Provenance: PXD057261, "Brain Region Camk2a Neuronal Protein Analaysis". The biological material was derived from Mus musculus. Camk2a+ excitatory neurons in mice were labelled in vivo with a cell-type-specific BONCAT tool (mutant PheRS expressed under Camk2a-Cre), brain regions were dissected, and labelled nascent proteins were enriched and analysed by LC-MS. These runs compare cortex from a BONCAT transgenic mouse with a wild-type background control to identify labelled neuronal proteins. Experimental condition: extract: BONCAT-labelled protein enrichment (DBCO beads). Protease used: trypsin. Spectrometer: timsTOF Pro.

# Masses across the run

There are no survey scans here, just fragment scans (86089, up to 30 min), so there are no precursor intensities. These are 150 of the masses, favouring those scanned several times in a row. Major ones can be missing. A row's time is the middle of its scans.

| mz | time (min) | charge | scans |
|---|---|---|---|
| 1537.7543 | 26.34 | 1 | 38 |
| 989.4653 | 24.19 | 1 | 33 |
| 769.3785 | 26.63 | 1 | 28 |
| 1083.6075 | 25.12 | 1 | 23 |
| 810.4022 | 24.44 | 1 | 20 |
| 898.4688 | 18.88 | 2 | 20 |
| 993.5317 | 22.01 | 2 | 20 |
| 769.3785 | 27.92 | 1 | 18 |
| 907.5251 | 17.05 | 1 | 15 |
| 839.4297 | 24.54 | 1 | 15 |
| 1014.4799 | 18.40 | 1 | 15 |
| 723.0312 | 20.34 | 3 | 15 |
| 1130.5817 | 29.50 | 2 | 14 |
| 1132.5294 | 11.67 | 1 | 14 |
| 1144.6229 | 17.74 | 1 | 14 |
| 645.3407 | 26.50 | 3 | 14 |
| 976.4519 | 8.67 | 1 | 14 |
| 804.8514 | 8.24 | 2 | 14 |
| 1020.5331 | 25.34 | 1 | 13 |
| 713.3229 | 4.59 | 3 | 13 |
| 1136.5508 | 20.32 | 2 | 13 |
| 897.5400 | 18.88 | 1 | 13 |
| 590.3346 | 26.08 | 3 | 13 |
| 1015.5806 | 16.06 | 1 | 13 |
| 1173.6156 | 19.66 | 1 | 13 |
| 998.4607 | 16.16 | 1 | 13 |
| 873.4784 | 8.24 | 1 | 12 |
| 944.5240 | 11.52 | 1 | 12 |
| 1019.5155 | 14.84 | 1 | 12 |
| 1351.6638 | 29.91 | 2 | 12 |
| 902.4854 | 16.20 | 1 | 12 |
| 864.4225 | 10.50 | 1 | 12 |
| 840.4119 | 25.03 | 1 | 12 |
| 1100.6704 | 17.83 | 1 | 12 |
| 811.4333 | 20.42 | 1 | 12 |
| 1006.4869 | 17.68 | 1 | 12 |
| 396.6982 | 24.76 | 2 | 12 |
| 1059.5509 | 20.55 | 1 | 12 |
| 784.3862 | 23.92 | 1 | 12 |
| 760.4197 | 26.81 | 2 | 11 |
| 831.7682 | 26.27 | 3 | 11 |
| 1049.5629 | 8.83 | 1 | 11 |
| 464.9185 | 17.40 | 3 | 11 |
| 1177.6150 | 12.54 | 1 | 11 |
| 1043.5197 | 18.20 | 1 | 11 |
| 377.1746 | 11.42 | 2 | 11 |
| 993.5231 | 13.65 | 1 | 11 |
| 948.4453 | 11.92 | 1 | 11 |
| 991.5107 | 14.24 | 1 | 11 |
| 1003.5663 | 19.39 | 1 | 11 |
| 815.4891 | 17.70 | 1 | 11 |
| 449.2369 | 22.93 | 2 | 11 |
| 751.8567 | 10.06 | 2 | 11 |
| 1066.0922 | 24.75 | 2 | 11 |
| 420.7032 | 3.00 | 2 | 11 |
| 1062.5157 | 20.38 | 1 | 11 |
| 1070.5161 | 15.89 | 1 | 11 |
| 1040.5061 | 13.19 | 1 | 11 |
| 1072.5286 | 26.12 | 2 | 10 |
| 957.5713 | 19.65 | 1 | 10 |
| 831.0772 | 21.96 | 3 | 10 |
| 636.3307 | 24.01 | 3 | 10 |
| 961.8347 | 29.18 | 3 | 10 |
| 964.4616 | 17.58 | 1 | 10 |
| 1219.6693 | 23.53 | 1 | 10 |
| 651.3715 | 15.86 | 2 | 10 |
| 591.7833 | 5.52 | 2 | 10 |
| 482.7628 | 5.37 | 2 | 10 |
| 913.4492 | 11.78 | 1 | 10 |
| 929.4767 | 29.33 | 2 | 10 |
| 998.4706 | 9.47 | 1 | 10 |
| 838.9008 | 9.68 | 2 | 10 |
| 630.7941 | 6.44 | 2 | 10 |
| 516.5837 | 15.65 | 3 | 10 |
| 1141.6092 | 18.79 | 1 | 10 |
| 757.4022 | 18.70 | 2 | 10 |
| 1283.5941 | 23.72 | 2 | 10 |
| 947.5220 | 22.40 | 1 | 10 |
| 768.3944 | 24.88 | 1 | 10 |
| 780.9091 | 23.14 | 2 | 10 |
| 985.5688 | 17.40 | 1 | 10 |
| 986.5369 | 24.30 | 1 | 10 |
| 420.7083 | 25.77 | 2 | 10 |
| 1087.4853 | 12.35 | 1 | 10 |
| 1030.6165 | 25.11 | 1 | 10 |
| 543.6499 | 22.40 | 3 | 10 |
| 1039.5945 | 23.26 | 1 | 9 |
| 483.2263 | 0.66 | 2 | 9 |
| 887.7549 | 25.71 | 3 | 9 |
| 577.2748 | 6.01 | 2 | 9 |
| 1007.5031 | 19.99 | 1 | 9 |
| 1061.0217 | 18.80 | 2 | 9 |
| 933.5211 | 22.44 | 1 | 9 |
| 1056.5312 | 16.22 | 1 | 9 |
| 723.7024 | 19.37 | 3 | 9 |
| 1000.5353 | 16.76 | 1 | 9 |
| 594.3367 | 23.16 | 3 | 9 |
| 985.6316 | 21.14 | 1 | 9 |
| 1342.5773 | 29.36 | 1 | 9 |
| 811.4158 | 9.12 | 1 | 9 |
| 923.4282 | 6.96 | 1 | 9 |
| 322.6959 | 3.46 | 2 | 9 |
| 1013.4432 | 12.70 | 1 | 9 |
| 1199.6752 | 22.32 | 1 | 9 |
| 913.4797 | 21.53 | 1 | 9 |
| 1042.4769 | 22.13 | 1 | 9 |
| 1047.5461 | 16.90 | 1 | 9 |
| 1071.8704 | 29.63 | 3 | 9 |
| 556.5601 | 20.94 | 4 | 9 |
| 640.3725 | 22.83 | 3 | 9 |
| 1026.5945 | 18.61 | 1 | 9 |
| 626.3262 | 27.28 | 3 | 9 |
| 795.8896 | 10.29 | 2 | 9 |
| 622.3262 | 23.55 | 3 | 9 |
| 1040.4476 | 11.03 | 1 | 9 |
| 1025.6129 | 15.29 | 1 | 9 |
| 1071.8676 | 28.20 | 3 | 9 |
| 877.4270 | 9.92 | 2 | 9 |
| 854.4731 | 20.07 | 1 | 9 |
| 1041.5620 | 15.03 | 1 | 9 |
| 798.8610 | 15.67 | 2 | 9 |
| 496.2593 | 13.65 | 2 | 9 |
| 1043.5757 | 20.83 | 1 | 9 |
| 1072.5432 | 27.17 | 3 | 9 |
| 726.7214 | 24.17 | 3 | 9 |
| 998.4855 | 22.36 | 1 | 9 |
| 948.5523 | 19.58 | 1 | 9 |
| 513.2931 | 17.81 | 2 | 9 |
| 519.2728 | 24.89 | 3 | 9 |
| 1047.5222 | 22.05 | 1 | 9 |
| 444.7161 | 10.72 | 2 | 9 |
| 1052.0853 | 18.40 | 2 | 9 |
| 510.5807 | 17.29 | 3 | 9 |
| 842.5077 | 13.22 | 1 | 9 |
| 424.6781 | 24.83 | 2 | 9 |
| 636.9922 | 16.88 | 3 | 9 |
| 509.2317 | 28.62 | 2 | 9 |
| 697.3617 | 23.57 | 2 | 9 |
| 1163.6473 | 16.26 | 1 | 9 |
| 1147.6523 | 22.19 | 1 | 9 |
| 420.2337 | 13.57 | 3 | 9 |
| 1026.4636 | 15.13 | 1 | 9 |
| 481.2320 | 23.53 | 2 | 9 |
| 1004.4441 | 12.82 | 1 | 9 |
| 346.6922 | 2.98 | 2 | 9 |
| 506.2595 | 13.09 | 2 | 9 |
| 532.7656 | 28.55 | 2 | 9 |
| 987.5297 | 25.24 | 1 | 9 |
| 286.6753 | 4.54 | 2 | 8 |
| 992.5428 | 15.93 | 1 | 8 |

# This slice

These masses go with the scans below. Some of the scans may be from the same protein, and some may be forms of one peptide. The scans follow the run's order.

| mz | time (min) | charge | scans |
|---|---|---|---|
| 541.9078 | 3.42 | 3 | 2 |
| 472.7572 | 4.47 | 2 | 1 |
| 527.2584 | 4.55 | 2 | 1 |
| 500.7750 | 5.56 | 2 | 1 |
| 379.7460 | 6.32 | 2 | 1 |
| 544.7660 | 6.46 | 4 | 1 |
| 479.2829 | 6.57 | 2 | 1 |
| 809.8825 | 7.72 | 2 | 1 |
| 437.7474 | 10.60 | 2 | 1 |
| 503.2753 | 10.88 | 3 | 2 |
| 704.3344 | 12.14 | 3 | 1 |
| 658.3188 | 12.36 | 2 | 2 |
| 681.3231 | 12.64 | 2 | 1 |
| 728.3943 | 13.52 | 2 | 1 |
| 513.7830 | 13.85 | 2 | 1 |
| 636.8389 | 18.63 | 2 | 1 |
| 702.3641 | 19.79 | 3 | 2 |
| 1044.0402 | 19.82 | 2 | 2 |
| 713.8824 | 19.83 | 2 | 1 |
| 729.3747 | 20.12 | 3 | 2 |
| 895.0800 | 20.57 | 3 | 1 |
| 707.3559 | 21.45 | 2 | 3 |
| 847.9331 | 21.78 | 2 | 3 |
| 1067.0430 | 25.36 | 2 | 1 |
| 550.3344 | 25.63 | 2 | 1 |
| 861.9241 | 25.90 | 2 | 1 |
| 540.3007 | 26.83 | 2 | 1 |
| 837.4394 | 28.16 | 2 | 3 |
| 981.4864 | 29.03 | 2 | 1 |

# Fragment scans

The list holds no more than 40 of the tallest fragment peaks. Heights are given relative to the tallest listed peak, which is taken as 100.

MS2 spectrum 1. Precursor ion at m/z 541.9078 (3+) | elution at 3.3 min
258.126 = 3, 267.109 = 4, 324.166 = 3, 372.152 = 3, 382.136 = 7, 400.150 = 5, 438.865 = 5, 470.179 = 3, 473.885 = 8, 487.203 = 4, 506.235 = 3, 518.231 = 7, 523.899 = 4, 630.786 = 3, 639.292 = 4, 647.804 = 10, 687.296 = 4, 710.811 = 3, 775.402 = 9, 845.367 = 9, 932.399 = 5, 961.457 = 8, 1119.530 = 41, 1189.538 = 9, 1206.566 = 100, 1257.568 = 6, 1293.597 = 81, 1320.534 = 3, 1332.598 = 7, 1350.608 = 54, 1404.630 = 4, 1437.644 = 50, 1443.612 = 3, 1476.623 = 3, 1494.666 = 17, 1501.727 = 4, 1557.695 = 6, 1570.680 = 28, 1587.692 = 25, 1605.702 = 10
Explained peaks: 324.166 = y5 2+; 775.402 = y6 +Q; 961.457 = y8 +GE; 1119.530 = y10 +GT; 1206.566 = y11 +S; 1293.597 = y12 +S; 1350.608 = y13 +G; 1437.644 = y14 +S; 1494.666 = y15 +G; 1189.538 = y11-NH3; 1332.598 = y13-H2O; 710.811 = y14-NH3 2+; 400.150 = b5-H2O
Best hit: EGSGSSGTGEQKEDQK
Estimated confidence: 99%
Not ruled out: none in contention
Protein: Stress-70 protein, mitochondrial (Hspa9, P38647)

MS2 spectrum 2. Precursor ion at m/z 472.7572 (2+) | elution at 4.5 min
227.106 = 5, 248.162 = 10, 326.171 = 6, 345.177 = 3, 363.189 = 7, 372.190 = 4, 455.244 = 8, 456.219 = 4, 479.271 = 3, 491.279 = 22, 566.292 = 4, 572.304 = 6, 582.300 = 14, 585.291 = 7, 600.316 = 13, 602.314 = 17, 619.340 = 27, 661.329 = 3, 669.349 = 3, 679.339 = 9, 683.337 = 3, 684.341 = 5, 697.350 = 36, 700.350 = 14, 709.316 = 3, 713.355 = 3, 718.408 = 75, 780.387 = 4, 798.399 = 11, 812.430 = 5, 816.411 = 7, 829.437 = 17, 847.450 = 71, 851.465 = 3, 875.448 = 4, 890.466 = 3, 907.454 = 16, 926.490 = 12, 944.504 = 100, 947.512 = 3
Explained peaks: 248.162 = y2 +TK; 363.189 = y3 +D; 491.279 = y4 +K; 619.340 = y5 +Q; 718.408 = y6 +V; 847.450 = y7 +E; 326.171 = b3 +PEV; 697.350 = b6 +QKD; 798.399 = b7 +T; 345.177 = y3-H2O; 602.314 = y5-NH3; 829.437 = y7-H2O; 679.339 = b6-H2O; 780.387 = b7-H2O; 944.504 = prec; 372.190 = internal QKD
Best hit: PEVQKDTK
Estimated confidence: 99%
Not ruled out: none in contention
Protein: Stress-70 protein, mitochondrial (Hspa9, P38647)

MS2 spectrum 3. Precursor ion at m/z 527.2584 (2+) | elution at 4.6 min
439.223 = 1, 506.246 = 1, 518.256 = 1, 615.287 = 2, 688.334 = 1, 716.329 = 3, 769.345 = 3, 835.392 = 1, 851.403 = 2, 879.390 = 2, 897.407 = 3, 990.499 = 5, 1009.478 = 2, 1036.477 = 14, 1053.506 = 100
Explained peaks: 439.223 = y3 +TYR; 769.345 = y6 +SNE; 897.407 = y7 +Q; 615.287 = b5; 716.329 = b6 +T; 879.390 = b7 +Y; 688.334 = a6; 851.403 = a7; 518.256 = prec-H2O 2+; 1053.506 = prec
Best hit: RQSNETYR
Estimated confidence: 90%
Not ruled out: none in contention
Protein: RNA binding motif protein 6 (Rbm6, S4R1W5)

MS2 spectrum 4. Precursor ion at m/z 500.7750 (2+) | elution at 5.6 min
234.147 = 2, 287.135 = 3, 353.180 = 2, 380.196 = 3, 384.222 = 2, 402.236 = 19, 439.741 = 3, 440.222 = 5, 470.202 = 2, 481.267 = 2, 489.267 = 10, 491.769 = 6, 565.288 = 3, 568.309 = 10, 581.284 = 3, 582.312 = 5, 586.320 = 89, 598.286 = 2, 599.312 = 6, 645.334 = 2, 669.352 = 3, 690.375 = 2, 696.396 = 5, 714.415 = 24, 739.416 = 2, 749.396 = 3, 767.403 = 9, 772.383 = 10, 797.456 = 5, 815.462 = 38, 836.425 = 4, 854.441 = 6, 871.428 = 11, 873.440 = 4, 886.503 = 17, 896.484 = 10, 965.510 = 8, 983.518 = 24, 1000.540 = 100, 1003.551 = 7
Explained peaks: 234.147 = y2 +SK; 402.236 = y4 +PA; 489.267 = y5 +S; 586.320 = y6 +P; 714.415 = y7 +K; 815.462 = y8 +T; 886.503 = y9 +A; 287.135 = b3 +NAT; 599.312 = b6 +KPS; 767.403 = b8 +PA; 854.441 = b9 +S; 384.222 = y4-H2O; 568.309 = y6-H2O; 696.396 = y7-H2O; 797.456 = y8-H2O; 749.396 = b8-H2O; 836.425 = b9-H2O; 491.769 = prec-H2O 2+; 1000.540 = prec; 353.180 = internal PSPA
Best hit: NATKPSPASK
Estimated confidence: 99%
Not ruled out: none in contention
Protein: Sideroflexin-5 (Sfxn5, Q925N0)

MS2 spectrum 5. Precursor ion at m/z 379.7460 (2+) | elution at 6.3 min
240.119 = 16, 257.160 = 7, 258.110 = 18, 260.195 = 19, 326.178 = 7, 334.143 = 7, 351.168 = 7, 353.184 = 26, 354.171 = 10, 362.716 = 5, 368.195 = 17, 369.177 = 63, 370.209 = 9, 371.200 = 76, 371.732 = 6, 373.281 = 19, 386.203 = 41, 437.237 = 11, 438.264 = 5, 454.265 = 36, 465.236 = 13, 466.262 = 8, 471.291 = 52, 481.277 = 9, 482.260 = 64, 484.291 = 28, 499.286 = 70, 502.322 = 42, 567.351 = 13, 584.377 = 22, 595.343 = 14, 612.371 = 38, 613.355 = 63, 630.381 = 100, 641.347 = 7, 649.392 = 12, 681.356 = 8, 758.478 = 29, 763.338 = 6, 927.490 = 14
Explained peaks: 260.195 = y2 +LK; 373.281 = y3 +I; 386.203 = b4; 499.286 = b5 +I; 612.371 = b6 +L; 368.195 = b4-H2O; 369.177 = b4-NH3; 481.277 = b5-H2O; 482.260 = b5-NH3; 595.343 = b6-NH3; 471.291 = a5; 584.377 = a6; 758.478 = prec
Best hit: QLGSILK
Estimated confidence: 30%
Not ruled out: AEGKIIK - 20%; another sequence or form - 50%
More than one sequence is compatible with the scan.

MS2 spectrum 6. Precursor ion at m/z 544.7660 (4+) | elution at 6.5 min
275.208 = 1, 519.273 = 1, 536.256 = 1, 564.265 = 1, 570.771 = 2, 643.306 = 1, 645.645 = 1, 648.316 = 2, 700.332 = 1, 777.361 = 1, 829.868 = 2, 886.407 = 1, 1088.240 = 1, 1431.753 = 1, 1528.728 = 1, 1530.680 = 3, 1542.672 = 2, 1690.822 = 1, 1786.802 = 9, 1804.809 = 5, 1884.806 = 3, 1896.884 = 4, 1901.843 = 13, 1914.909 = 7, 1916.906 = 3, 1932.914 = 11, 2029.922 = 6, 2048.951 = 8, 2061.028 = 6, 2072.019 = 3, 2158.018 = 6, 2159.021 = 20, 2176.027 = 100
Explained peaks: no assignments
Best hit: no peptide assigned

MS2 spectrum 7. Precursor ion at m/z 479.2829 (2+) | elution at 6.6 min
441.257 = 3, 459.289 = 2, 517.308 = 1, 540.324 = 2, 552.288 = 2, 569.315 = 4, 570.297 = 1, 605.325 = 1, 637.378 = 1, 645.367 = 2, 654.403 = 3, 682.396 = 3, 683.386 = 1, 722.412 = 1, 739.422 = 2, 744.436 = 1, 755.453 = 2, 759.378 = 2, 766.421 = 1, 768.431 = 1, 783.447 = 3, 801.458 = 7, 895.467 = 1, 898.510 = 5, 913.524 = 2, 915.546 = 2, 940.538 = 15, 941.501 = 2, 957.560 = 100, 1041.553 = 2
Explained peaks: 517.308 = y4; 645.367 = y5 +Q; 744.436 = y6 +V; 801.458 = y7 +G; 441.257 = b4; 569.315 = b5 +Q; 682.396 = b6 +L; 783.447 = b7 +T; 552.288 = b5-NH3; 766.421 = b7-NH3; 654.403 = a6; 755.453 = a7; 957.560 = prec
Best hit: RGVQQLTR
Estimated confidence: 99%
Not ruled out: none in contention
Protein: SCY1-like protein 2 (Scyl2, Q8CFE4)

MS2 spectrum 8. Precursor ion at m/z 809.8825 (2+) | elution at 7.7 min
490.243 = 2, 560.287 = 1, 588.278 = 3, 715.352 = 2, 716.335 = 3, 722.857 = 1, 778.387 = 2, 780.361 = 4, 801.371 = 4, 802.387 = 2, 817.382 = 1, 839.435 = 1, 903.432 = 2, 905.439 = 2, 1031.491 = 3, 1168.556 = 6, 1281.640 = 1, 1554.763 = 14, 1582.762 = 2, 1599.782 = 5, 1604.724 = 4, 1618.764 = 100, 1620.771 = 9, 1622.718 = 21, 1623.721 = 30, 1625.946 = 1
Explained peaks: 490.243 = y4; 715.352 = y6 +PQ; 802.387 = y7 +S; 903.432 = y8 +T; 1031.491 = y9 +Q; 1168.556 = y10 +H; 1281.640 = y11 +L; 722.857 = y12 2+ +Y; 588.278 = b5; 716.335 = b6 +Q; 817.382 = b7 +T; 839.435 = y8-CH4SO; 801.371 = prec-NH3 2+; 1618.764 = prec
Best hit: SSYLHQTSPQPAM[Oxidation]R
Estimated confidence: 90%
Not ruled out: none in contention
Protein: Serine/threonine-protein kinase PAK 5 (Pak5, Q8C015)

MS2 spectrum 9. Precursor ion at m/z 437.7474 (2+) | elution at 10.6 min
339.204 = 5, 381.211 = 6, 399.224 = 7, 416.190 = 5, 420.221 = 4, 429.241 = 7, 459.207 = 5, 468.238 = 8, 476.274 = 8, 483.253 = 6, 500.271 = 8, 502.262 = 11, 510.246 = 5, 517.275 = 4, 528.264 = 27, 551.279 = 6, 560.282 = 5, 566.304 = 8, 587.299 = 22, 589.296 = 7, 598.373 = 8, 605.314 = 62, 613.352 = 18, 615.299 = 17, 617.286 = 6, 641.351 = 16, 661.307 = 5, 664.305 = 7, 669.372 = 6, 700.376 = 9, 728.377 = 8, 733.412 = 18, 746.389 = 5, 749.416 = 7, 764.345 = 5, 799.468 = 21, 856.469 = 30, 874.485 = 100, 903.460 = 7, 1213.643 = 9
Explained peaks: 476.274 = y4; 605.314 = y5 +E; 733.412 = y6 +K; 399.224 = b3 +[Formyl]-LKE; 528.264 = b4 +E; 641.351 = b5 +I; 728.377 = b6 +S; 587.299 = y5-H2O; 381.211 = b3-H2O; 510.246 = b4-H2O; 500.271 = a4; 613.352 = a5; 429.241 = prec-NH3 2+; 874.485 = prec; 459.207 = internal EEIS
Best hit: [Formyl]-LKEEISK
Estimated confidence: 80%
Not ruled out: another sequence or form - 20%
Protein: Stress-70 protein, mitochondrial (Hspa9, P38647), if the peptide is right

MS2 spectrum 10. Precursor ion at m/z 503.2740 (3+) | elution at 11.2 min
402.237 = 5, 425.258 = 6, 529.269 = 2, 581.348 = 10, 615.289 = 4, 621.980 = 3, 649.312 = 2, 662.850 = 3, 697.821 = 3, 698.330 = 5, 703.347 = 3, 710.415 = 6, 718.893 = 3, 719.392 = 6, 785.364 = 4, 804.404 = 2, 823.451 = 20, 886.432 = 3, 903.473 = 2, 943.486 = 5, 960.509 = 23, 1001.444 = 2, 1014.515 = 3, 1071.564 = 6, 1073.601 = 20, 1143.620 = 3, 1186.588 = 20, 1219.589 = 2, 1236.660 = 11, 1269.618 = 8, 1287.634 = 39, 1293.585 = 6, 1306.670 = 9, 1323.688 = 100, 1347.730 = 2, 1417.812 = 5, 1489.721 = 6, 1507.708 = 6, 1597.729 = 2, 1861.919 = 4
Explained peaks: 425.258 = y3 +IHR; 581.348 = y5 +GV; 823.451 = y7 +NQ; 960.509 = y8 +H; 1073.601 = y9 +L; 1236.660 = y10 +Y; 1323.688 = y11 +S; 718.893 = y12 2+ +L; 943.486 = y8-NH3; 1306.670 = y11-NH3
Best hit: ALSYLHNQGVIHR
Estimated confidence: 99%
Not ruled out: none in contention
Protein: Serine/threonine-protein kinase PAK 5 (Pak5, Q8C015)

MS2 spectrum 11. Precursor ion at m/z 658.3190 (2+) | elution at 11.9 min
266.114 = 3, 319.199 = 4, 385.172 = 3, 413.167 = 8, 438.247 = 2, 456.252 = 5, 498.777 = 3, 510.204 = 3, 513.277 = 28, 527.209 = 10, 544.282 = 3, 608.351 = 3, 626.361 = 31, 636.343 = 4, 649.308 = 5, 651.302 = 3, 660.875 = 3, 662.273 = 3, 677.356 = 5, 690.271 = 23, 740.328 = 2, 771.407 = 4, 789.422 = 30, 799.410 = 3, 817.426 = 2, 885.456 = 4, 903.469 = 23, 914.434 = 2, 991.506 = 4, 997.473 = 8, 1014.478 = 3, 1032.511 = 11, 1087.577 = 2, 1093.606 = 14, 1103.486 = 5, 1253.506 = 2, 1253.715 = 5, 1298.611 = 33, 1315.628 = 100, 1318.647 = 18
Explained peaks: 319.199 = y3 +TAK; 456.252 = y4 +H; 513.277 = y5 +G; 626.361 = y6 +L; 789.422 = y7 +Y; 903.469 = y8 +N; 1032.511 = y9 +E; 413.167 = b4; 527.209 = b5 +N; 690.271 = b6 +Y; 438.247 = y4-H2O; 608.351 = y6-H2O; 771.407 = y7-H2O; 885.456 = y8-H2O; 266.114 = b3-H2O; 385.172 = a4; 662.273 = a6; 649.308 = prec-H2O 2+; 1315.628 = prec
Best hit: [Glu->pyro-Glu]-ETAENYLGHTAK
Estimated confidence: 75%
Not ruled out: another sequence or form - 25%
Protein: Stress-70 protein, mitochondrial (Hspa9, P38647), if the peptide is right

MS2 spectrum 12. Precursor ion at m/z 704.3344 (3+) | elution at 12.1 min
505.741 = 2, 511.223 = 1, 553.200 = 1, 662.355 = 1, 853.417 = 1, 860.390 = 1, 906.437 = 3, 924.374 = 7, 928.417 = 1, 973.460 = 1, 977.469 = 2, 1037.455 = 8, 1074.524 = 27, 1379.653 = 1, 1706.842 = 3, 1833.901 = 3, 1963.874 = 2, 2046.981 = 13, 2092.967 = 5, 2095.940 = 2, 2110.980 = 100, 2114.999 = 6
Explained peaks: 662.355 = y5; 906.437 = y7 +DE; 977.469 = y8 +A; 1074.524 = y9 +P; 853.417 = y14 2+; 553.200 = b4; 924.374 = b7 +KDQ; 1037.455 = b8 +L; 973.460 = y16-H2O 2+; 2110.980 = prec
Best hit: M[Oxidation]EEFKDQLPADEC[Carbamidomethyl]NKLK
Estimated confidence: 90%
Not ruled out: none in contention
Protein: Stress-70 protein, mitochondrial (Hspa9, P38647)

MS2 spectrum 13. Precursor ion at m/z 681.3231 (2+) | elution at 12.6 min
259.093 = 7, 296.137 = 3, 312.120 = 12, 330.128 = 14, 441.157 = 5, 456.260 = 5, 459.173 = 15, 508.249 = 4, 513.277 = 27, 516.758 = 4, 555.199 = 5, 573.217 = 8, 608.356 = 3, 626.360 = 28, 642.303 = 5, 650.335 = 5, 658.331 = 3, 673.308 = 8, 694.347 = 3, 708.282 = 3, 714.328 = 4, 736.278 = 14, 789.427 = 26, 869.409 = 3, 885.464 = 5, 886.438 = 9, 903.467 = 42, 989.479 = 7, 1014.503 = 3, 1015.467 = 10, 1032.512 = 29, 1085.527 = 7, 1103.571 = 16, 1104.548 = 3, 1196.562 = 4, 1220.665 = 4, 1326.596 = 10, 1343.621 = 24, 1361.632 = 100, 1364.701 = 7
Explained peaks: 456.260 = y4; 513.277 = y5 +G; 626.360 = y6 +L; 789.427 = y7 +Y; 903.467 = y8 +N; 1032.512 = y9 +E; 516.758 = y9 2+; 259.093 = b2 +[Formyl]-ET; 330.128 = b3 +A; 459.173 = b4 +E; 573.217 = b5 +N; 736.278 = b6 +Y; 608.356 = y6-H2O; 885.464 = y8-H2O; 886.438 = y8-NH3; 1014.503 = y9-H2O; 508.249 = y9-NH3 2+; 1085.527 = y10-H2O; 312.120 = b3-H2O; 441.157 = b4-H2O; 555.199 = b5-H2O; 708.282 = a6; 1361.632 = prec; 296.137 = internal GHT
Best hit: [Formyl]-ETAENYLGHTAK
Estimated confidence: 85%
Not ruled out: another sequence or form - 15%
Protein: Stress-70 protein, mitochondrial (Hspa9, P38647)

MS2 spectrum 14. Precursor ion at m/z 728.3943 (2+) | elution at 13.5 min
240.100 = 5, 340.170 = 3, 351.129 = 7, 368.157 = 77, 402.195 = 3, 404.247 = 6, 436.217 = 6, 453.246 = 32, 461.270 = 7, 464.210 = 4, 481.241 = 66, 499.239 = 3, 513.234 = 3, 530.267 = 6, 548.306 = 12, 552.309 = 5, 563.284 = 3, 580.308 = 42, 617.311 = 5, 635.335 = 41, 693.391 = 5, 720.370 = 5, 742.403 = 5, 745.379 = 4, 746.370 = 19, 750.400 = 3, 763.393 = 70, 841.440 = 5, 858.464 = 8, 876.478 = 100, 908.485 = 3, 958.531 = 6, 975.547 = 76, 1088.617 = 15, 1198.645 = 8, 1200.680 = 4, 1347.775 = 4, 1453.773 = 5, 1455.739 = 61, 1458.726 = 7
Explained peaks: 404.247 = y4; 461.270 = y5 +G; 548.306 = y6 +S; 635.335 = y7 +S; 763.393 = y8 +Q; 876.478 = y9 +I; 975.547 = y10 +V; 1088.617 = y11 +I; 240.100 = b2 +[Glu->pyro-Glu]-EQ; 368.157 = b3 +Q; 481.241 = b4 +I; 580.308 = b5 +V; 693.391 = b6 +I; 908.485 = b8 +QS; 745.379 = y8-H2O; 746.370 = y8-NH3; 858.464 = y9-H2O; 958.531 = y10-NH3; 351.129 = b3-NH3; 464.210 = b4-NH3; 563.284 = b5-NH3; 453.246 = a4
Best hit: [Glu->pyro-Glu]-EQQIVIQSSGGLSK
Estimated confidence: 75%
Not ruled out: another sequence or form - 25%
Protein: Stress-70 protein, mitochondrial (Hspa9, P38647), if the peptide is right

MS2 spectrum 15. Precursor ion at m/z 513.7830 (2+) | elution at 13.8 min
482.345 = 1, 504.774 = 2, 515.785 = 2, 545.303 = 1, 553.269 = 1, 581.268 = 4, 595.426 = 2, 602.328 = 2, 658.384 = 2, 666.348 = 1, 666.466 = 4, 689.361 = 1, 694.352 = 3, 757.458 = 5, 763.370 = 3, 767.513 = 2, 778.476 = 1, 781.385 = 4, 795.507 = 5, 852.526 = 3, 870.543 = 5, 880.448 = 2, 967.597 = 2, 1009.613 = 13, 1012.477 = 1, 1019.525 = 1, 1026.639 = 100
Explained peaks: 581.268 = b6; 694.352 = b7 +L; 781.385 = b8 +S; 880.448 = b9 +V; 763.370 = b8-H2O; 553.269 = a6; 504.774 = prec-H2O 2+
Best hit: QGQD[Dehydrated]GLLSVK
Estimated confidence: 15%
Not ruled out: QGQDGLLS[Dehydrated]VK - 10%; another sequence or form - 75%
Too few site-determining ions to place the modification firmly.
Protein: Endoplasmic reticulum resident protein 29 (Erp29, P57759), if the peptide is right

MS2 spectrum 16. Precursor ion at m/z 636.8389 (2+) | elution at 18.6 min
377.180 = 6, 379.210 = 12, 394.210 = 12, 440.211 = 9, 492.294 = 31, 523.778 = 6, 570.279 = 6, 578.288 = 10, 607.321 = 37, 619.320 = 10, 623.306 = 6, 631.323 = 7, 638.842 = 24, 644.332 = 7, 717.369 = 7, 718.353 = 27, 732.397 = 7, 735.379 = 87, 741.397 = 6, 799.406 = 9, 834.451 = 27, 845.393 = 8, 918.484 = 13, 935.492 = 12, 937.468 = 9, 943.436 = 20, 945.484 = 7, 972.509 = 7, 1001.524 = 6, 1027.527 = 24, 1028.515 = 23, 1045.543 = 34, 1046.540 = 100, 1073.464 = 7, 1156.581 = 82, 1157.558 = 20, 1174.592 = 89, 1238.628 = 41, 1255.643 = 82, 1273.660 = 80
Explained peaks: 379.210 = y3 +FGR; 492.294 = y4 +L; 607.321 = y5 +D; 735.379 = y6 +Q; 834.451 = y7 +V; 1045.543 = y9 +QT[Dehydrated]; 717.369 = y6-H2O; 718.353 = y6-NH3; 1027.527 = y9-H2O; 1028.515 = y9-NH3; 1156.581 = y10-NH3
Best hit: VQQT[Dehydrated]VQDLFGR
Estimated confidence: 60%
Not ruled out: another sequence or form - 40%
Protein: Stress-70 protein, mitochondrial (Hspa9, P38647), if the peptide is right

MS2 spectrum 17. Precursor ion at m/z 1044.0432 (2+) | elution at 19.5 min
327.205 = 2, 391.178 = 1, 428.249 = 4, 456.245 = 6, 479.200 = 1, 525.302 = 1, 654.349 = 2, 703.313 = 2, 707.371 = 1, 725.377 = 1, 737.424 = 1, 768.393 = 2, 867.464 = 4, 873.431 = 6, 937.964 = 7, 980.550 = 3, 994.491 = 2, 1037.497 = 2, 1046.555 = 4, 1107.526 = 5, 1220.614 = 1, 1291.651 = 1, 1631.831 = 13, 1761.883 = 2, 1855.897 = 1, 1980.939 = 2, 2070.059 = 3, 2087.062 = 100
Explained peaks: 391.178 = y3 +EDK; 703.313 = y6 +D[Dehydrated]KS; 873.431 = y8 +GL; 1107.526 = y10 +AY; 1220.614 = y11 +L; 1291.651 = y12 +A; 1631.831 = y16; 937.964 = y18 2+ +NE; 994.491 = y19 2+ +I; 327.205 = b3 +VIN; 456.245 = b4 +E; 654.349 = b6 +PT; 725.377 = b7 +A; 867.464 = b9 +AA; 980.550 = b10 +L; 707.371 = b7-H2O; 428.249 = a4; 2087.062 = prec; 525.302 = internal PTAAAL
Best hit: VINEPTAAALAYGLD[Dehydrated]KSEDK
Estimated confidence: 45%
Not ruled out: VINEPTAAALAYGLDKS[Dehydrated]EDK - 30%; VINEPTAAALAYGLDKSED[Dehydrated]K - 10%; another sequence or form - 15%
Too few site-determining ions to place the modification firmly.
Protein: Stress-70 protein, mitochondrial (Hspa9, P38647)

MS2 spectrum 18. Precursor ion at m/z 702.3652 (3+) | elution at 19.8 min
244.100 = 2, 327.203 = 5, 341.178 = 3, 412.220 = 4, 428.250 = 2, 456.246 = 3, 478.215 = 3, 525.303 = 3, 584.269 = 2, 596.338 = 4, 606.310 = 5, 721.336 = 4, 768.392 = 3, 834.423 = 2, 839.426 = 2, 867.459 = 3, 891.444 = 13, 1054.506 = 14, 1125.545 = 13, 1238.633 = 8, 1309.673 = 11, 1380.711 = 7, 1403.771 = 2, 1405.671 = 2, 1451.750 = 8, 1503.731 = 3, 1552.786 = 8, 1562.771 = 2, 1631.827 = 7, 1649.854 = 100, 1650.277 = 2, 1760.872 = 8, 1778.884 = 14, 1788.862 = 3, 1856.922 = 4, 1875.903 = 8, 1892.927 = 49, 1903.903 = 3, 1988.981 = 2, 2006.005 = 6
Explained peaks: 478.215 = y4; 606.310 = y5 +K; 721.336 = y6 +D; 834.423 = y7 +L; 891.444 = y8 +G; 1054.506 = y9 +Y; 1125.545 = y10 +A; 1238.633 = y11 +L; 1309.673 = y12 +A; 1380.711 = y13 +A; 1451.750 = y14 +A; 1552.786 = y15 +T; 1649.854 = y16 +P; 1778.884 = y17 +E; 1892.927 = y18 +N; 2006.005 = y19 +I; 327.203 = b3 +VIN; 456.246 = b4 +E; 867.459 = b9; 768.392 = y15-NH3 2+; 1631.827 = y16-H2O; 1760.872 = y17-H2O; 1875.903 = y18-NH3; 1988.981 = y19-NH3; 428.250 = a4; 412.220 = internal PTAAA; 525.303 = internal PTAAAL
Best hit: VINEPTAAALAYGLDKSEDK
Estimated confidence: 99%
Not ruled out: none in contention
Protein: Stress-70 protein, mitochondrial (Hspa9, P38647)

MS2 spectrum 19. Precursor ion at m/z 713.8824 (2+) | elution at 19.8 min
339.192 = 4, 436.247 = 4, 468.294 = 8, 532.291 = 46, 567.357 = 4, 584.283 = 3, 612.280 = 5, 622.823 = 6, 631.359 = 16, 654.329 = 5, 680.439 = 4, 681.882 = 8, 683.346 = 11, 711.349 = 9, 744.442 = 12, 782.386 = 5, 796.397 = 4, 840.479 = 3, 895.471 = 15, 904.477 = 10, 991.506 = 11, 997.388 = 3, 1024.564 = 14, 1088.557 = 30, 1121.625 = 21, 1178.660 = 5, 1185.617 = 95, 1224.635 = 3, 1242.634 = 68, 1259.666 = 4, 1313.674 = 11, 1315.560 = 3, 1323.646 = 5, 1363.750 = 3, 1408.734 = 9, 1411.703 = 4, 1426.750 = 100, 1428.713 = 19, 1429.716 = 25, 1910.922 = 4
Explained peaks: 532.291 = y4; 631.359 = y5 +V; 744.442 = y6 +I; 904.477 = y7 +C[Carbamidomethyl]; 991.506 = y8 +S; 1088.557 = y9 +P; 1185.617 = y10 +P; 1242.634 = y11 +G; 1313.674 = y12 +A; 796.397 = b8; 895.471 = b9 +V; 468.294 = y4-CH4SO; 567.357 = y5-CH4SO; 840.479 = y7-CH4SO; 1024.564 = y9-CH4SO; 1224.635 = y11-H2O; 681.882 = prec-CH4SO 2+; 1426.750 = prec; 654.329 = internal PPSC[Carbamidomethyl]IV
Best hit: LAGPPSC[Carbamidomethyl]IVPLM[Oxidation]R
Estimated confidence: 99%
Not ruled out: none in contention
Protein: Serine/threonine-protein kinase PAK 5 (Pak5, Q8C015)

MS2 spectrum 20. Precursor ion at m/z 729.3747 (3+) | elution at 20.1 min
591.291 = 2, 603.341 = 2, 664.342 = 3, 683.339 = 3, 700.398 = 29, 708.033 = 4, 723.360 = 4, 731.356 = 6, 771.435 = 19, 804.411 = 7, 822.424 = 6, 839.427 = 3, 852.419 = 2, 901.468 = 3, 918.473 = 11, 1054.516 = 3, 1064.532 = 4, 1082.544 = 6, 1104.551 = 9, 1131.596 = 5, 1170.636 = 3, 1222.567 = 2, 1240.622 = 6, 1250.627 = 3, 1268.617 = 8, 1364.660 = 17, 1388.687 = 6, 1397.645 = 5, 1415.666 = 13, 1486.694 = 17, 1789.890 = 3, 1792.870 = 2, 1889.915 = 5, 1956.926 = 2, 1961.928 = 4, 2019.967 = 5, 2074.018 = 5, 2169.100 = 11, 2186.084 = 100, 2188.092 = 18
Explained peaks: 603.341 = y5; 700.398 = y6 +P; 771.435 = y7 +A; 918.473 = y8 +M[Oxidation]; 1104.551 = y9 +W; 1364.660 = y11 +PY; 822.424 = b7; 1082.544 = b9 +PY; 1268.617 = b10 +W; 1415.666 = b11 +M[Oxidation]; 1486.694 = b12 +A; 804.411 = b7-H2O; 901.468 = b8-H2O; 1064.532 = b9-H2O; 1170.636 = b10-H3PO4; 1397.645 = b11-H2O; 1240.622 = a10; 708.033 = prec-CH4SO 3+; 723.360 = prec-H2O 3+; 2186.084 = prec
Best hit: RKS[Phospho]LVGTPYWM[Oxidation]APEVISR
Estimated confidence: 65%
Not ruled out: another sequence or form - 35%
Protein: Serine/threonine-protein kinase PAK 5 (Pak5, Q8C015) (or a close relative), if the peptide is right

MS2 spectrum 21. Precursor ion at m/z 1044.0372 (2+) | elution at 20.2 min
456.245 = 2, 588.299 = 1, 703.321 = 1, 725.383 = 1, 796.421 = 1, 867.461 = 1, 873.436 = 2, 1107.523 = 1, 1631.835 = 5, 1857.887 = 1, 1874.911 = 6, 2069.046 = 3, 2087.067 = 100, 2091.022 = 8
Explained peaks: 588.299 = y5; 703.321 = y6 +D; 873.436 = y8 +GL; 1107.523 = y10 +AY; 1631.835 = y16; 1874.911 = y18 +NE; 456.245 = b4; 725.383 = b7 +PTA; 796.421 = b8 +A; 867.461 = b9 +A; 1857.887 = y18-NH3; 2087.067 = prec
Best hit: VINEPTAAALAYGLDKSED[Dehydrated]K
Estimated confidence: 15%
Not ruled out: VINEPTAAALAYGLDKS[Dehydrated]EDK - 10%; VINEPTAAALAYGLDKSE[Dehydrated]DK - 5%; another sequence or form - 70%
Too few site-determining ions to place the modification firmly.
Protein: Stress-70 protein, mitochondrial (Hspa9, P38647), if the peptide is right

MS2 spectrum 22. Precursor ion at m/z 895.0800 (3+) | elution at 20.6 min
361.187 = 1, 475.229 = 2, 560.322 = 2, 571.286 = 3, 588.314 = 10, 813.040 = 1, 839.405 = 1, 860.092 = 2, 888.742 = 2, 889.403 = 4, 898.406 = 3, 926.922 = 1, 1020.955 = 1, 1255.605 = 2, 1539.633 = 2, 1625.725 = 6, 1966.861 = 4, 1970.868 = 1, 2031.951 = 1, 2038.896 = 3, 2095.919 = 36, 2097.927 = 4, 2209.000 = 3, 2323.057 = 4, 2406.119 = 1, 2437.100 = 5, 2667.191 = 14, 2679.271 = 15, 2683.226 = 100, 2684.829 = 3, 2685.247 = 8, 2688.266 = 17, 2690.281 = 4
Explained peaks: 1539.633 = y14; 926.922 = y17 2+ +LLS; 2038.896 = y19 +AD; 2095.919 = y20 +G; 2209.000 = y21 +I; 2323.057 = y22 +N; 2437.100 = y23 +N; 813.040 = y23 3+; 361.187 = b3 +VFN; 475.229 = b4 +N; 588.314 = b5 +I; 571.286 = b5-NH3; 560.322 = a5; 889.403 = prec-NH3 3+; 2683.226 = prec
Best hit: VFNNIGADLLSGSESENREDGM[Oxidation]QGK
Estimated confidence: 90%
Not ruled out: none in contention
Protein: SCY1-like protein 2 (Scyl2, Q8CFE4)

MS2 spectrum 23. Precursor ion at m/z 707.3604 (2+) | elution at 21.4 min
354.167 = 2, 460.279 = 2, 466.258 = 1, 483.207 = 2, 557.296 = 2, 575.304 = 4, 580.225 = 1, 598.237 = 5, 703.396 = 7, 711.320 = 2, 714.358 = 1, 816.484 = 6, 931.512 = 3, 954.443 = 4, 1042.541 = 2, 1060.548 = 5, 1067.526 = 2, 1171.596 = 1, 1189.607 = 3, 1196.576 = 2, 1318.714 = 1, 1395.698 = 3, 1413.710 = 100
Explained peaks: 460.279 = y4; 575.304 = y5 +D; 703.396 = y6 +K; 816.484 = y7 +I; 931.512 = y8 +D; 466.258 = y8 2+; 1060.548 = y9 +E; 1189.607 = y10 +E; 354.167 = b3 +[Gln->pyro-Glu]-QLE; 483.207 = b4 +E; 598.237 = b5 +D; 711.320 = b6 +I; 954.443 = b8 +KD; 1067.526 = b9 +L; 1196.576 = b10 +E; 557.296 = y5-H2O; 1042.541 = y9-H2O; 1171.596 = y10-H2O; 580.225 = b5-H2O; 1413.710 = prec
Best hit: [Gln->pyro-Glu]-QLEEDIKDLEAK
Estimated confidence: 99%
Not ruled out: none in contention
Protein: Phosphatidylinositol-3,5-bisphosphate 3-phosphatase MTMR6 (Mtmr6, Q8VE11)

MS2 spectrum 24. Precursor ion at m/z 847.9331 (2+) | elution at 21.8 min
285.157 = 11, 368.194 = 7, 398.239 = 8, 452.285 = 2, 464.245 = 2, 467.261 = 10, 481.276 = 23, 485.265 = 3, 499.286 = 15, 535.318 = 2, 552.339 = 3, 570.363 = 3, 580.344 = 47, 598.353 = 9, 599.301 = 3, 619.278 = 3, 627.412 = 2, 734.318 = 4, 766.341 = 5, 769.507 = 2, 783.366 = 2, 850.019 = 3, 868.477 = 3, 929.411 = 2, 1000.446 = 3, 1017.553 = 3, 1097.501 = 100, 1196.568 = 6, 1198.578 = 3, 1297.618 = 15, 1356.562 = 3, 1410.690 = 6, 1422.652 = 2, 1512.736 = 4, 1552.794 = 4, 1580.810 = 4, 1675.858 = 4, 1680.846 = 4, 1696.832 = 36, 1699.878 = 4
Explained peaks: 619.278 = y5; 766.341 = y6 +F; 929.411 = y7 +Y; 1000.446 = y8 +A; 1097.501 = y9 +P; 1196.568 = y10 +V; 1297.618 = y11 +T; 1410.690 = y12 +I; 1580.810 = y14 +AV; 285.157 = b3 +NAV; 398.239 = b4 +I; 499.286 = b5 +T; 598.353 = b6 +V; 481.276 = b5-H2O; 580.344 = b6-H2O; 570.363 = a6
Best hit: NAVITVPAYFNDSQR
Estimated confidence: 99%
Not ruled out: none in contention
Protein: Stress-70 protein, mitochondrial (Hspa9, P38647) (or a close relative)

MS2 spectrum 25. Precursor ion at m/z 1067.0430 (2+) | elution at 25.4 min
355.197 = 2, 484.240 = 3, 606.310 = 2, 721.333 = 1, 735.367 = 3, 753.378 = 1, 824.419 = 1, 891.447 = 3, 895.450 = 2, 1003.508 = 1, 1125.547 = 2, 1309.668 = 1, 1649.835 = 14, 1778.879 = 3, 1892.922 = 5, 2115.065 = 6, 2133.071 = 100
Compared with scan 18, the neutral mass is about 28.00 Da heavier. The peaks in common include that scan's y5, y6, y8, y10, y12, y16, y17 and y18. Shifted by that mass: that scan's b3 to 355.197, b4 to 484.240, b9 to 895.450.
Explained peaks: 606.310 = y5; 721.333 = y6 +D; 891.447 = y8 +GL; 1125.547 = y10 +AY; 1309.668 = y12 +AL; 1649.835 = y16; 1778.879 = y17 +E; 1892.922 = y18 +N; 1003.508 = y19 2+ +I; 355.197 = b3 +[Formyl]-VIN; 484.240 = b4 +E; 753.378 = b7 +PTA; 824.419 = b8 +A; 895.450 = b9 +A; 735.367 = b7-H2O; 2133.071 = prec
Best hit: [Formyl]-VINEPTAAALAYGLDKSEDK
Estimated confidence: 90%
Not ruled out: none in contention
Protein: Stress-70 protein, mitochondrial (Hspa9, P38647)

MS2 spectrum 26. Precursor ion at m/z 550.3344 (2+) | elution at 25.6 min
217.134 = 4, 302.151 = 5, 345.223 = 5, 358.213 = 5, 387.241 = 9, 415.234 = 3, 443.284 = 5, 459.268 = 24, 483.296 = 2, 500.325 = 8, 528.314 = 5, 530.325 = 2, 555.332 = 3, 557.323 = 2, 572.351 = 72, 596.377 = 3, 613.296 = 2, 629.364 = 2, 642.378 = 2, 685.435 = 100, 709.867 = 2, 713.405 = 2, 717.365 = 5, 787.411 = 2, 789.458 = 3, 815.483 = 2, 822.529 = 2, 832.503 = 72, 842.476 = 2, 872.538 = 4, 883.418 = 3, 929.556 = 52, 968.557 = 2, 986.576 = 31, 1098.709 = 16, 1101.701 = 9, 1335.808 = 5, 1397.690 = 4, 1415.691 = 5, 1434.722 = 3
Explained peaks: 345.223 = y3 +AVR; 459.268 = y4 +N; 572.351 = y5 +L; 685.435 = y6 +L; 832.503 = y7 +F; 929.556 = y8 +P; 986.576 = y9 +G; 415.234 = b4; 528.314 = b5 +L; 815.483 = y7-NH3; 387.241 = a4; 500.325 = a5; 302.151 = internal GPF; 358.213 = internal PFL
Best hit: LGPFLLNAVR
Estimated confidence: 99%
Not ruled out: none in contention
Protein: TRPM8 channel-associated factor 1 (Tcaf1, Q8BNE1)

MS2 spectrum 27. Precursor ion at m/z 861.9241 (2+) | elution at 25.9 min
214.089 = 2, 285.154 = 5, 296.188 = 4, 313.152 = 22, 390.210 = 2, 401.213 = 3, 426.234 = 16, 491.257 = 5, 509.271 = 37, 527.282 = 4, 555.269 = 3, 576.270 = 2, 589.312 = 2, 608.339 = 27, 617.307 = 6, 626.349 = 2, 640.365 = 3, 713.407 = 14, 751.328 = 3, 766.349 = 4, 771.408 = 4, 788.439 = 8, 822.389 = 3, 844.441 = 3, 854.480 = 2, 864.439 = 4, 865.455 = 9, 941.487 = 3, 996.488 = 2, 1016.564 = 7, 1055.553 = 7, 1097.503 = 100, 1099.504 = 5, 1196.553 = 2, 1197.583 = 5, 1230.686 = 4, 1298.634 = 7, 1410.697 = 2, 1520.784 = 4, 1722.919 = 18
Explained peaks: 390.210 = y3 +SQR; 766.349 = y6 +FND; 1097.503 = y9 +PAY; 1196.553 = y10 +V; 1410.697 = y12 +IT; 313.152 = b3 +[Formyl]-NAV; 426.234 = b4 +I; 527.282 = b5 +T; 626.349 = b6 +V; 509.271 = b5-H2O; 608.339 = b6-H2O; 285.154 = a3
Best hit: [Formyl]-NAVITVPAYFNDSQR
Estimated confidence: 40%
Not ruled out: another sequence or form - 60%
Protein: Stress-70 protein, mitochondrial (Hspa9, P38647) (or a close relative), if the peptide is right

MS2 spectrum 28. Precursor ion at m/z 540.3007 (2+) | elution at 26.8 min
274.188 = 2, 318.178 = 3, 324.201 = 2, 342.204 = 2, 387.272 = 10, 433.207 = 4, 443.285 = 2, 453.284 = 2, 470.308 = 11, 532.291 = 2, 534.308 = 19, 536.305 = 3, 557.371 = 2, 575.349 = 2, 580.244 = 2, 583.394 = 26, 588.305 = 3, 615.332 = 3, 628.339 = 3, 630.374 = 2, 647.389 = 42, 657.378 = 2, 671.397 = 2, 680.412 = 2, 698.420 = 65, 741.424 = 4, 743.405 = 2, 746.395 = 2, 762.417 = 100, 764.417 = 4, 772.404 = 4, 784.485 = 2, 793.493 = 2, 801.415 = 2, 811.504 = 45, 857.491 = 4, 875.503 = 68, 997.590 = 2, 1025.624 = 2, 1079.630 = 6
Explained peaks: 274.188 = y2 +VR; 387.272 = y3 +L; 534.308 = y4 +M[Oxidation]; 647.389 = y5 +L; 324.201 = y5 2+; 762.417 = y6 +D; 875.503 = y7 +L; 318.178 = b3 +GFL; 433.207 = b4 +D; 470.308 = y4-CH4SO; 583.394 = y5-CH4SO; 630.374 = y5-NH3; 698.420 = y6-CH4SO; 811.504 = y7-CH4SO; 857.491 = y7-H2O; 342.204 = internal LDL
Best hit: GFLDLM[Oxidation]LVR
Estimated confidence: 99%
Not ruled out: none in contention
Protein: Serine/threonine-protein kinase PAK 5 (Pak5, Q8C015)

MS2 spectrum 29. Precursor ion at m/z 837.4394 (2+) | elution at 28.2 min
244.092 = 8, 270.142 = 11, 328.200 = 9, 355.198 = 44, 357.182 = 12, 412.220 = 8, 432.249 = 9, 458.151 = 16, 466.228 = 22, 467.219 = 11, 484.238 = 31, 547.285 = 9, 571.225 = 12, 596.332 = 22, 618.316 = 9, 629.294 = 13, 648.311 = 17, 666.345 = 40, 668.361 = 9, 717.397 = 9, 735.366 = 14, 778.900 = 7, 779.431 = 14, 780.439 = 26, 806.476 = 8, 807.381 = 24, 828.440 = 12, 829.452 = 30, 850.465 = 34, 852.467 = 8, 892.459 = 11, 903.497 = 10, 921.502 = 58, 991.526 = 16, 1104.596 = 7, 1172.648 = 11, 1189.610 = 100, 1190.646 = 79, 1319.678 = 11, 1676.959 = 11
Explained peaks: 432.249 = y4; 666.345 = y6 +AY; 779.431 = y7 +L; 850.465 = y8 +A; 921.502 = y9 +A; 1190.646 = y12 +PTA; 1319.678 = y13 +E; 355.198 = b3 +[Formyl]-VIN; 484.238 = b4 +E; 903.497 = y9-H2O; 1172.648 = y12-H2O; 466.228 = b4-H2O; 467.219 = b4-NH3; 735.366 = b7-H2O; 807.381 = b8-NH3; 991.526 = b10-NH3; 828.440 = prec-H2O 2+; 244.092 = internal NE; 270.142 = internal PTA; 412.220 = internal PTAAA
Best hit: [Formyl]-VINEPTAAALAYGLDK
Estimated confidence: 35%
Not ruled out: another sequence or form - 65%
Protein: Stress-70 protein, mitochondrial (Hspa9, P38647), if the peptide is right

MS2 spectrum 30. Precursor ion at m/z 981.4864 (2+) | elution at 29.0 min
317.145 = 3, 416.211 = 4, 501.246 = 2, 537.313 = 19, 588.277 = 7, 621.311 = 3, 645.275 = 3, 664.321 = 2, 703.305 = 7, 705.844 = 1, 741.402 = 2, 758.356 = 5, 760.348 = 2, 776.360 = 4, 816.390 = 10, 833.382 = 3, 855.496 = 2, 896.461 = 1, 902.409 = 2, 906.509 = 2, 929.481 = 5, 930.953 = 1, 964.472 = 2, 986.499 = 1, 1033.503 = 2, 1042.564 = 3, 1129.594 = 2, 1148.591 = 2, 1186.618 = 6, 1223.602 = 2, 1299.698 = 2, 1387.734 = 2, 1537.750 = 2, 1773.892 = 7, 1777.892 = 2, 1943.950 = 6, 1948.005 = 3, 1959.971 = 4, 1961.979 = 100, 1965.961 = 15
Explained peaks: 501.246 = y3 +YYR; 588.277 = y4 +S; 703.305 = y5 +D; 816.390 = y6 +L; 929.481 = y7 +L; 1042.564 = y8 +L; 1129.594 = y9 +S; 1186.618 = y10 +G; 1299.698 = y11 +L; 1773.892 = y15; 930.953 = y16 2+ +S; 317.145 = b3 +TSQ; 416.211 = b4 +V; 776.360 = b7 +C[Carbamidomethyl]SL; 833.382 = b8 +G; 1033.503 = b10 +SL; 645.275 = b6-H2O; 758.356 = b7-H2O; 902.409 = b9-H2O
Best hit: TSQVC[Carbamidomethyl]SLGSLLLDSYYR
Estimated confidence: 99%
Not ruled out: none in contention
Protein: Phosphatidylinositol-3,5-bisphosphate 3-phosphatase MTMR6 (Mtmr6, Q8VE11)

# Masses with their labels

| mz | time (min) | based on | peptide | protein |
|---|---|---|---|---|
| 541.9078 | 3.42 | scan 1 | EGSGSSGTGEQKEDQK | Hspa9 |
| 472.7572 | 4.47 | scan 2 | PEVQKDTK | Hspa9 |
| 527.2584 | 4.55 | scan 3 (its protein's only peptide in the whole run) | RQSNETYR | Rbm6 (rests on one peptide) |
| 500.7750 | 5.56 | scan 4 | NATKPSPASK | Sfxn5 |
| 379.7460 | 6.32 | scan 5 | QLGSILK (only a guess) | - |
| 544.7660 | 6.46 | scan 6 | not assigned | - |
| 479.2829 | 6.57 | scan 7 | RGVQQLTR | Scyl2 |
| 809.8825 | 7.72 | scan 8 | SSYLHQTSPQPAM[Oxidation]R | Pak5 |
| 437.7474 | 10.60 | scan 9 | [Formyl]-LKEEISK (uncertain) | Hspa9, if the peptide is right |
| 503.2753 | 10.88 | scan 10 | ALSYLHNQGVIHR | Pak5 |
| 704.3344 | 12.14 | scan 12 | M[Oxidation]EEFKDQLPADEC[Carbamidomethyl]NKLK | Hspa9 |
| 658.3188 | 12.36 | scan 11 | [Glu->pyro-Glu]-ETAENYLGHTAK (uncertain) | Hspa9, if the peptide is right |
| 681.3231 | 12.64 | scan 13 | [Formyl]-ETAENYLGHTAK | Hspa9 |
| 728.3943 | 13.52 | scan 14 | [Glu->pyro-Glu]-EQQIVIQSSGGLSK (uncertain) | Hspa9, if the peptide is right |
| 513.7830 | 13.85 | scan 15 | QGQD[Dehydrated]GLLSVK (only a guess) | Erp29, if the peptide is right |
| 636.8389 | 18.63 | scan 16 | VQQT[Dehydrated]VQDLFGR (uncertain) | Hspa9, if the peptide is right |
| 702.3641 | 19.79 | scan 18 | VINEPTAAALAYGLDKSEDK | Hspa9 |
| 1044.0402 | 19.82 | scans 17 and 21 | VINEPTAAALAYGLD[Dehydrated]KSEDK (site uncertain) | Hspa9 |
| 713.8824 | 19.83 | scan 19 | LAGPPSC[Carbamidomethyl]IVPLM[Oxidation]R | Pak5 |
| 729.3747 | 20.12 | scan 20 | RKS[Phospho]LVGTPYWM[Oxidation]APEVISR (uncertain) | Pak5 (or a close relative), if the peptide is right |
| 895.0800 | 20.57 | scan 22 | VFNNIGADLLSGSESENREDGM[Oxidation]QGK | Scyl2 |
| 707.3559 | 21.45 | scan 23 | [Gln->pyro-Glu]-QLEEDIKDLEAK | Mtmr6 |
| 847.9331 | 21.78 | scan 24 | NAVITVPAYFNDSQR | Hspa9 (or a close relative) |
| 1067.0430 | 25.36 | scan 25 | [Formyl]-VINEPTAAALAYGLDKSEDK | Hspa9 |
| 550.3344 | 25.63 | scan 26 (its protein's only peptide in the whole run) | LGPFLLNAVR | Tcaf1 (rests on one peptide) |
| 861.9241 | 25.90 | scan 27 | [Formyl]-NAVITVPAYFNDSQR (only a guess) | Hspa9 (or a close relative), if the peptide is right |
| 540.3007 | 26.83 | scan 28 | GFLDLM[Oxidation]LVR | Pak5 |
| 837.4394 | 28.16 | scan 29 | [Formyl]-VINEPTAAALAYGLDK (only a guess) | Hspa9, if the peptide is right |
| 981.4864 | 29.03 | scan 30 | TSQVC[Carbamidomethyl]SLGSLLLDSYYR | Mtmr6 |

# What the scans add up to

- Scans 1, 2, 12, 13, 17, 18, 24 and 25: 6 peptides of Stress-70 protein, mitochondrial (Hspa9, P38647). These scans cover residues 131-138, 176-202, 219-238, 596-612 and 660-675 of its 679 residues. 1 of the peptides could also come from a close relative. Scans 9, 11, 14, 16, 21, 27 and 29 may belong here too.
- Scans 7 and 22: 2 peptides of SCY1-like protein 2 (Scyl2, Q8CFE4). These scans cover residues 88-95 and 648-672 of its 930 residues.
- Scans 8, 10, 19 and 28: 4 peptides of Serine/threonine-protein kinase PAK 5 (Pak5, Q8C015). These scans cover residues 270-283, 555-567, 675-683 and 702-714 of its 719 residues. Scan 20 may belong here too.
- Scans 23 and 30: 2 peptides of Phosphatidylinositol-3,5-bisphosphate 3-phosphatase MTMR6 (Mtmr6, Q8VE11). These scans cover residues 343-359 and 525-536 of its 617 residues.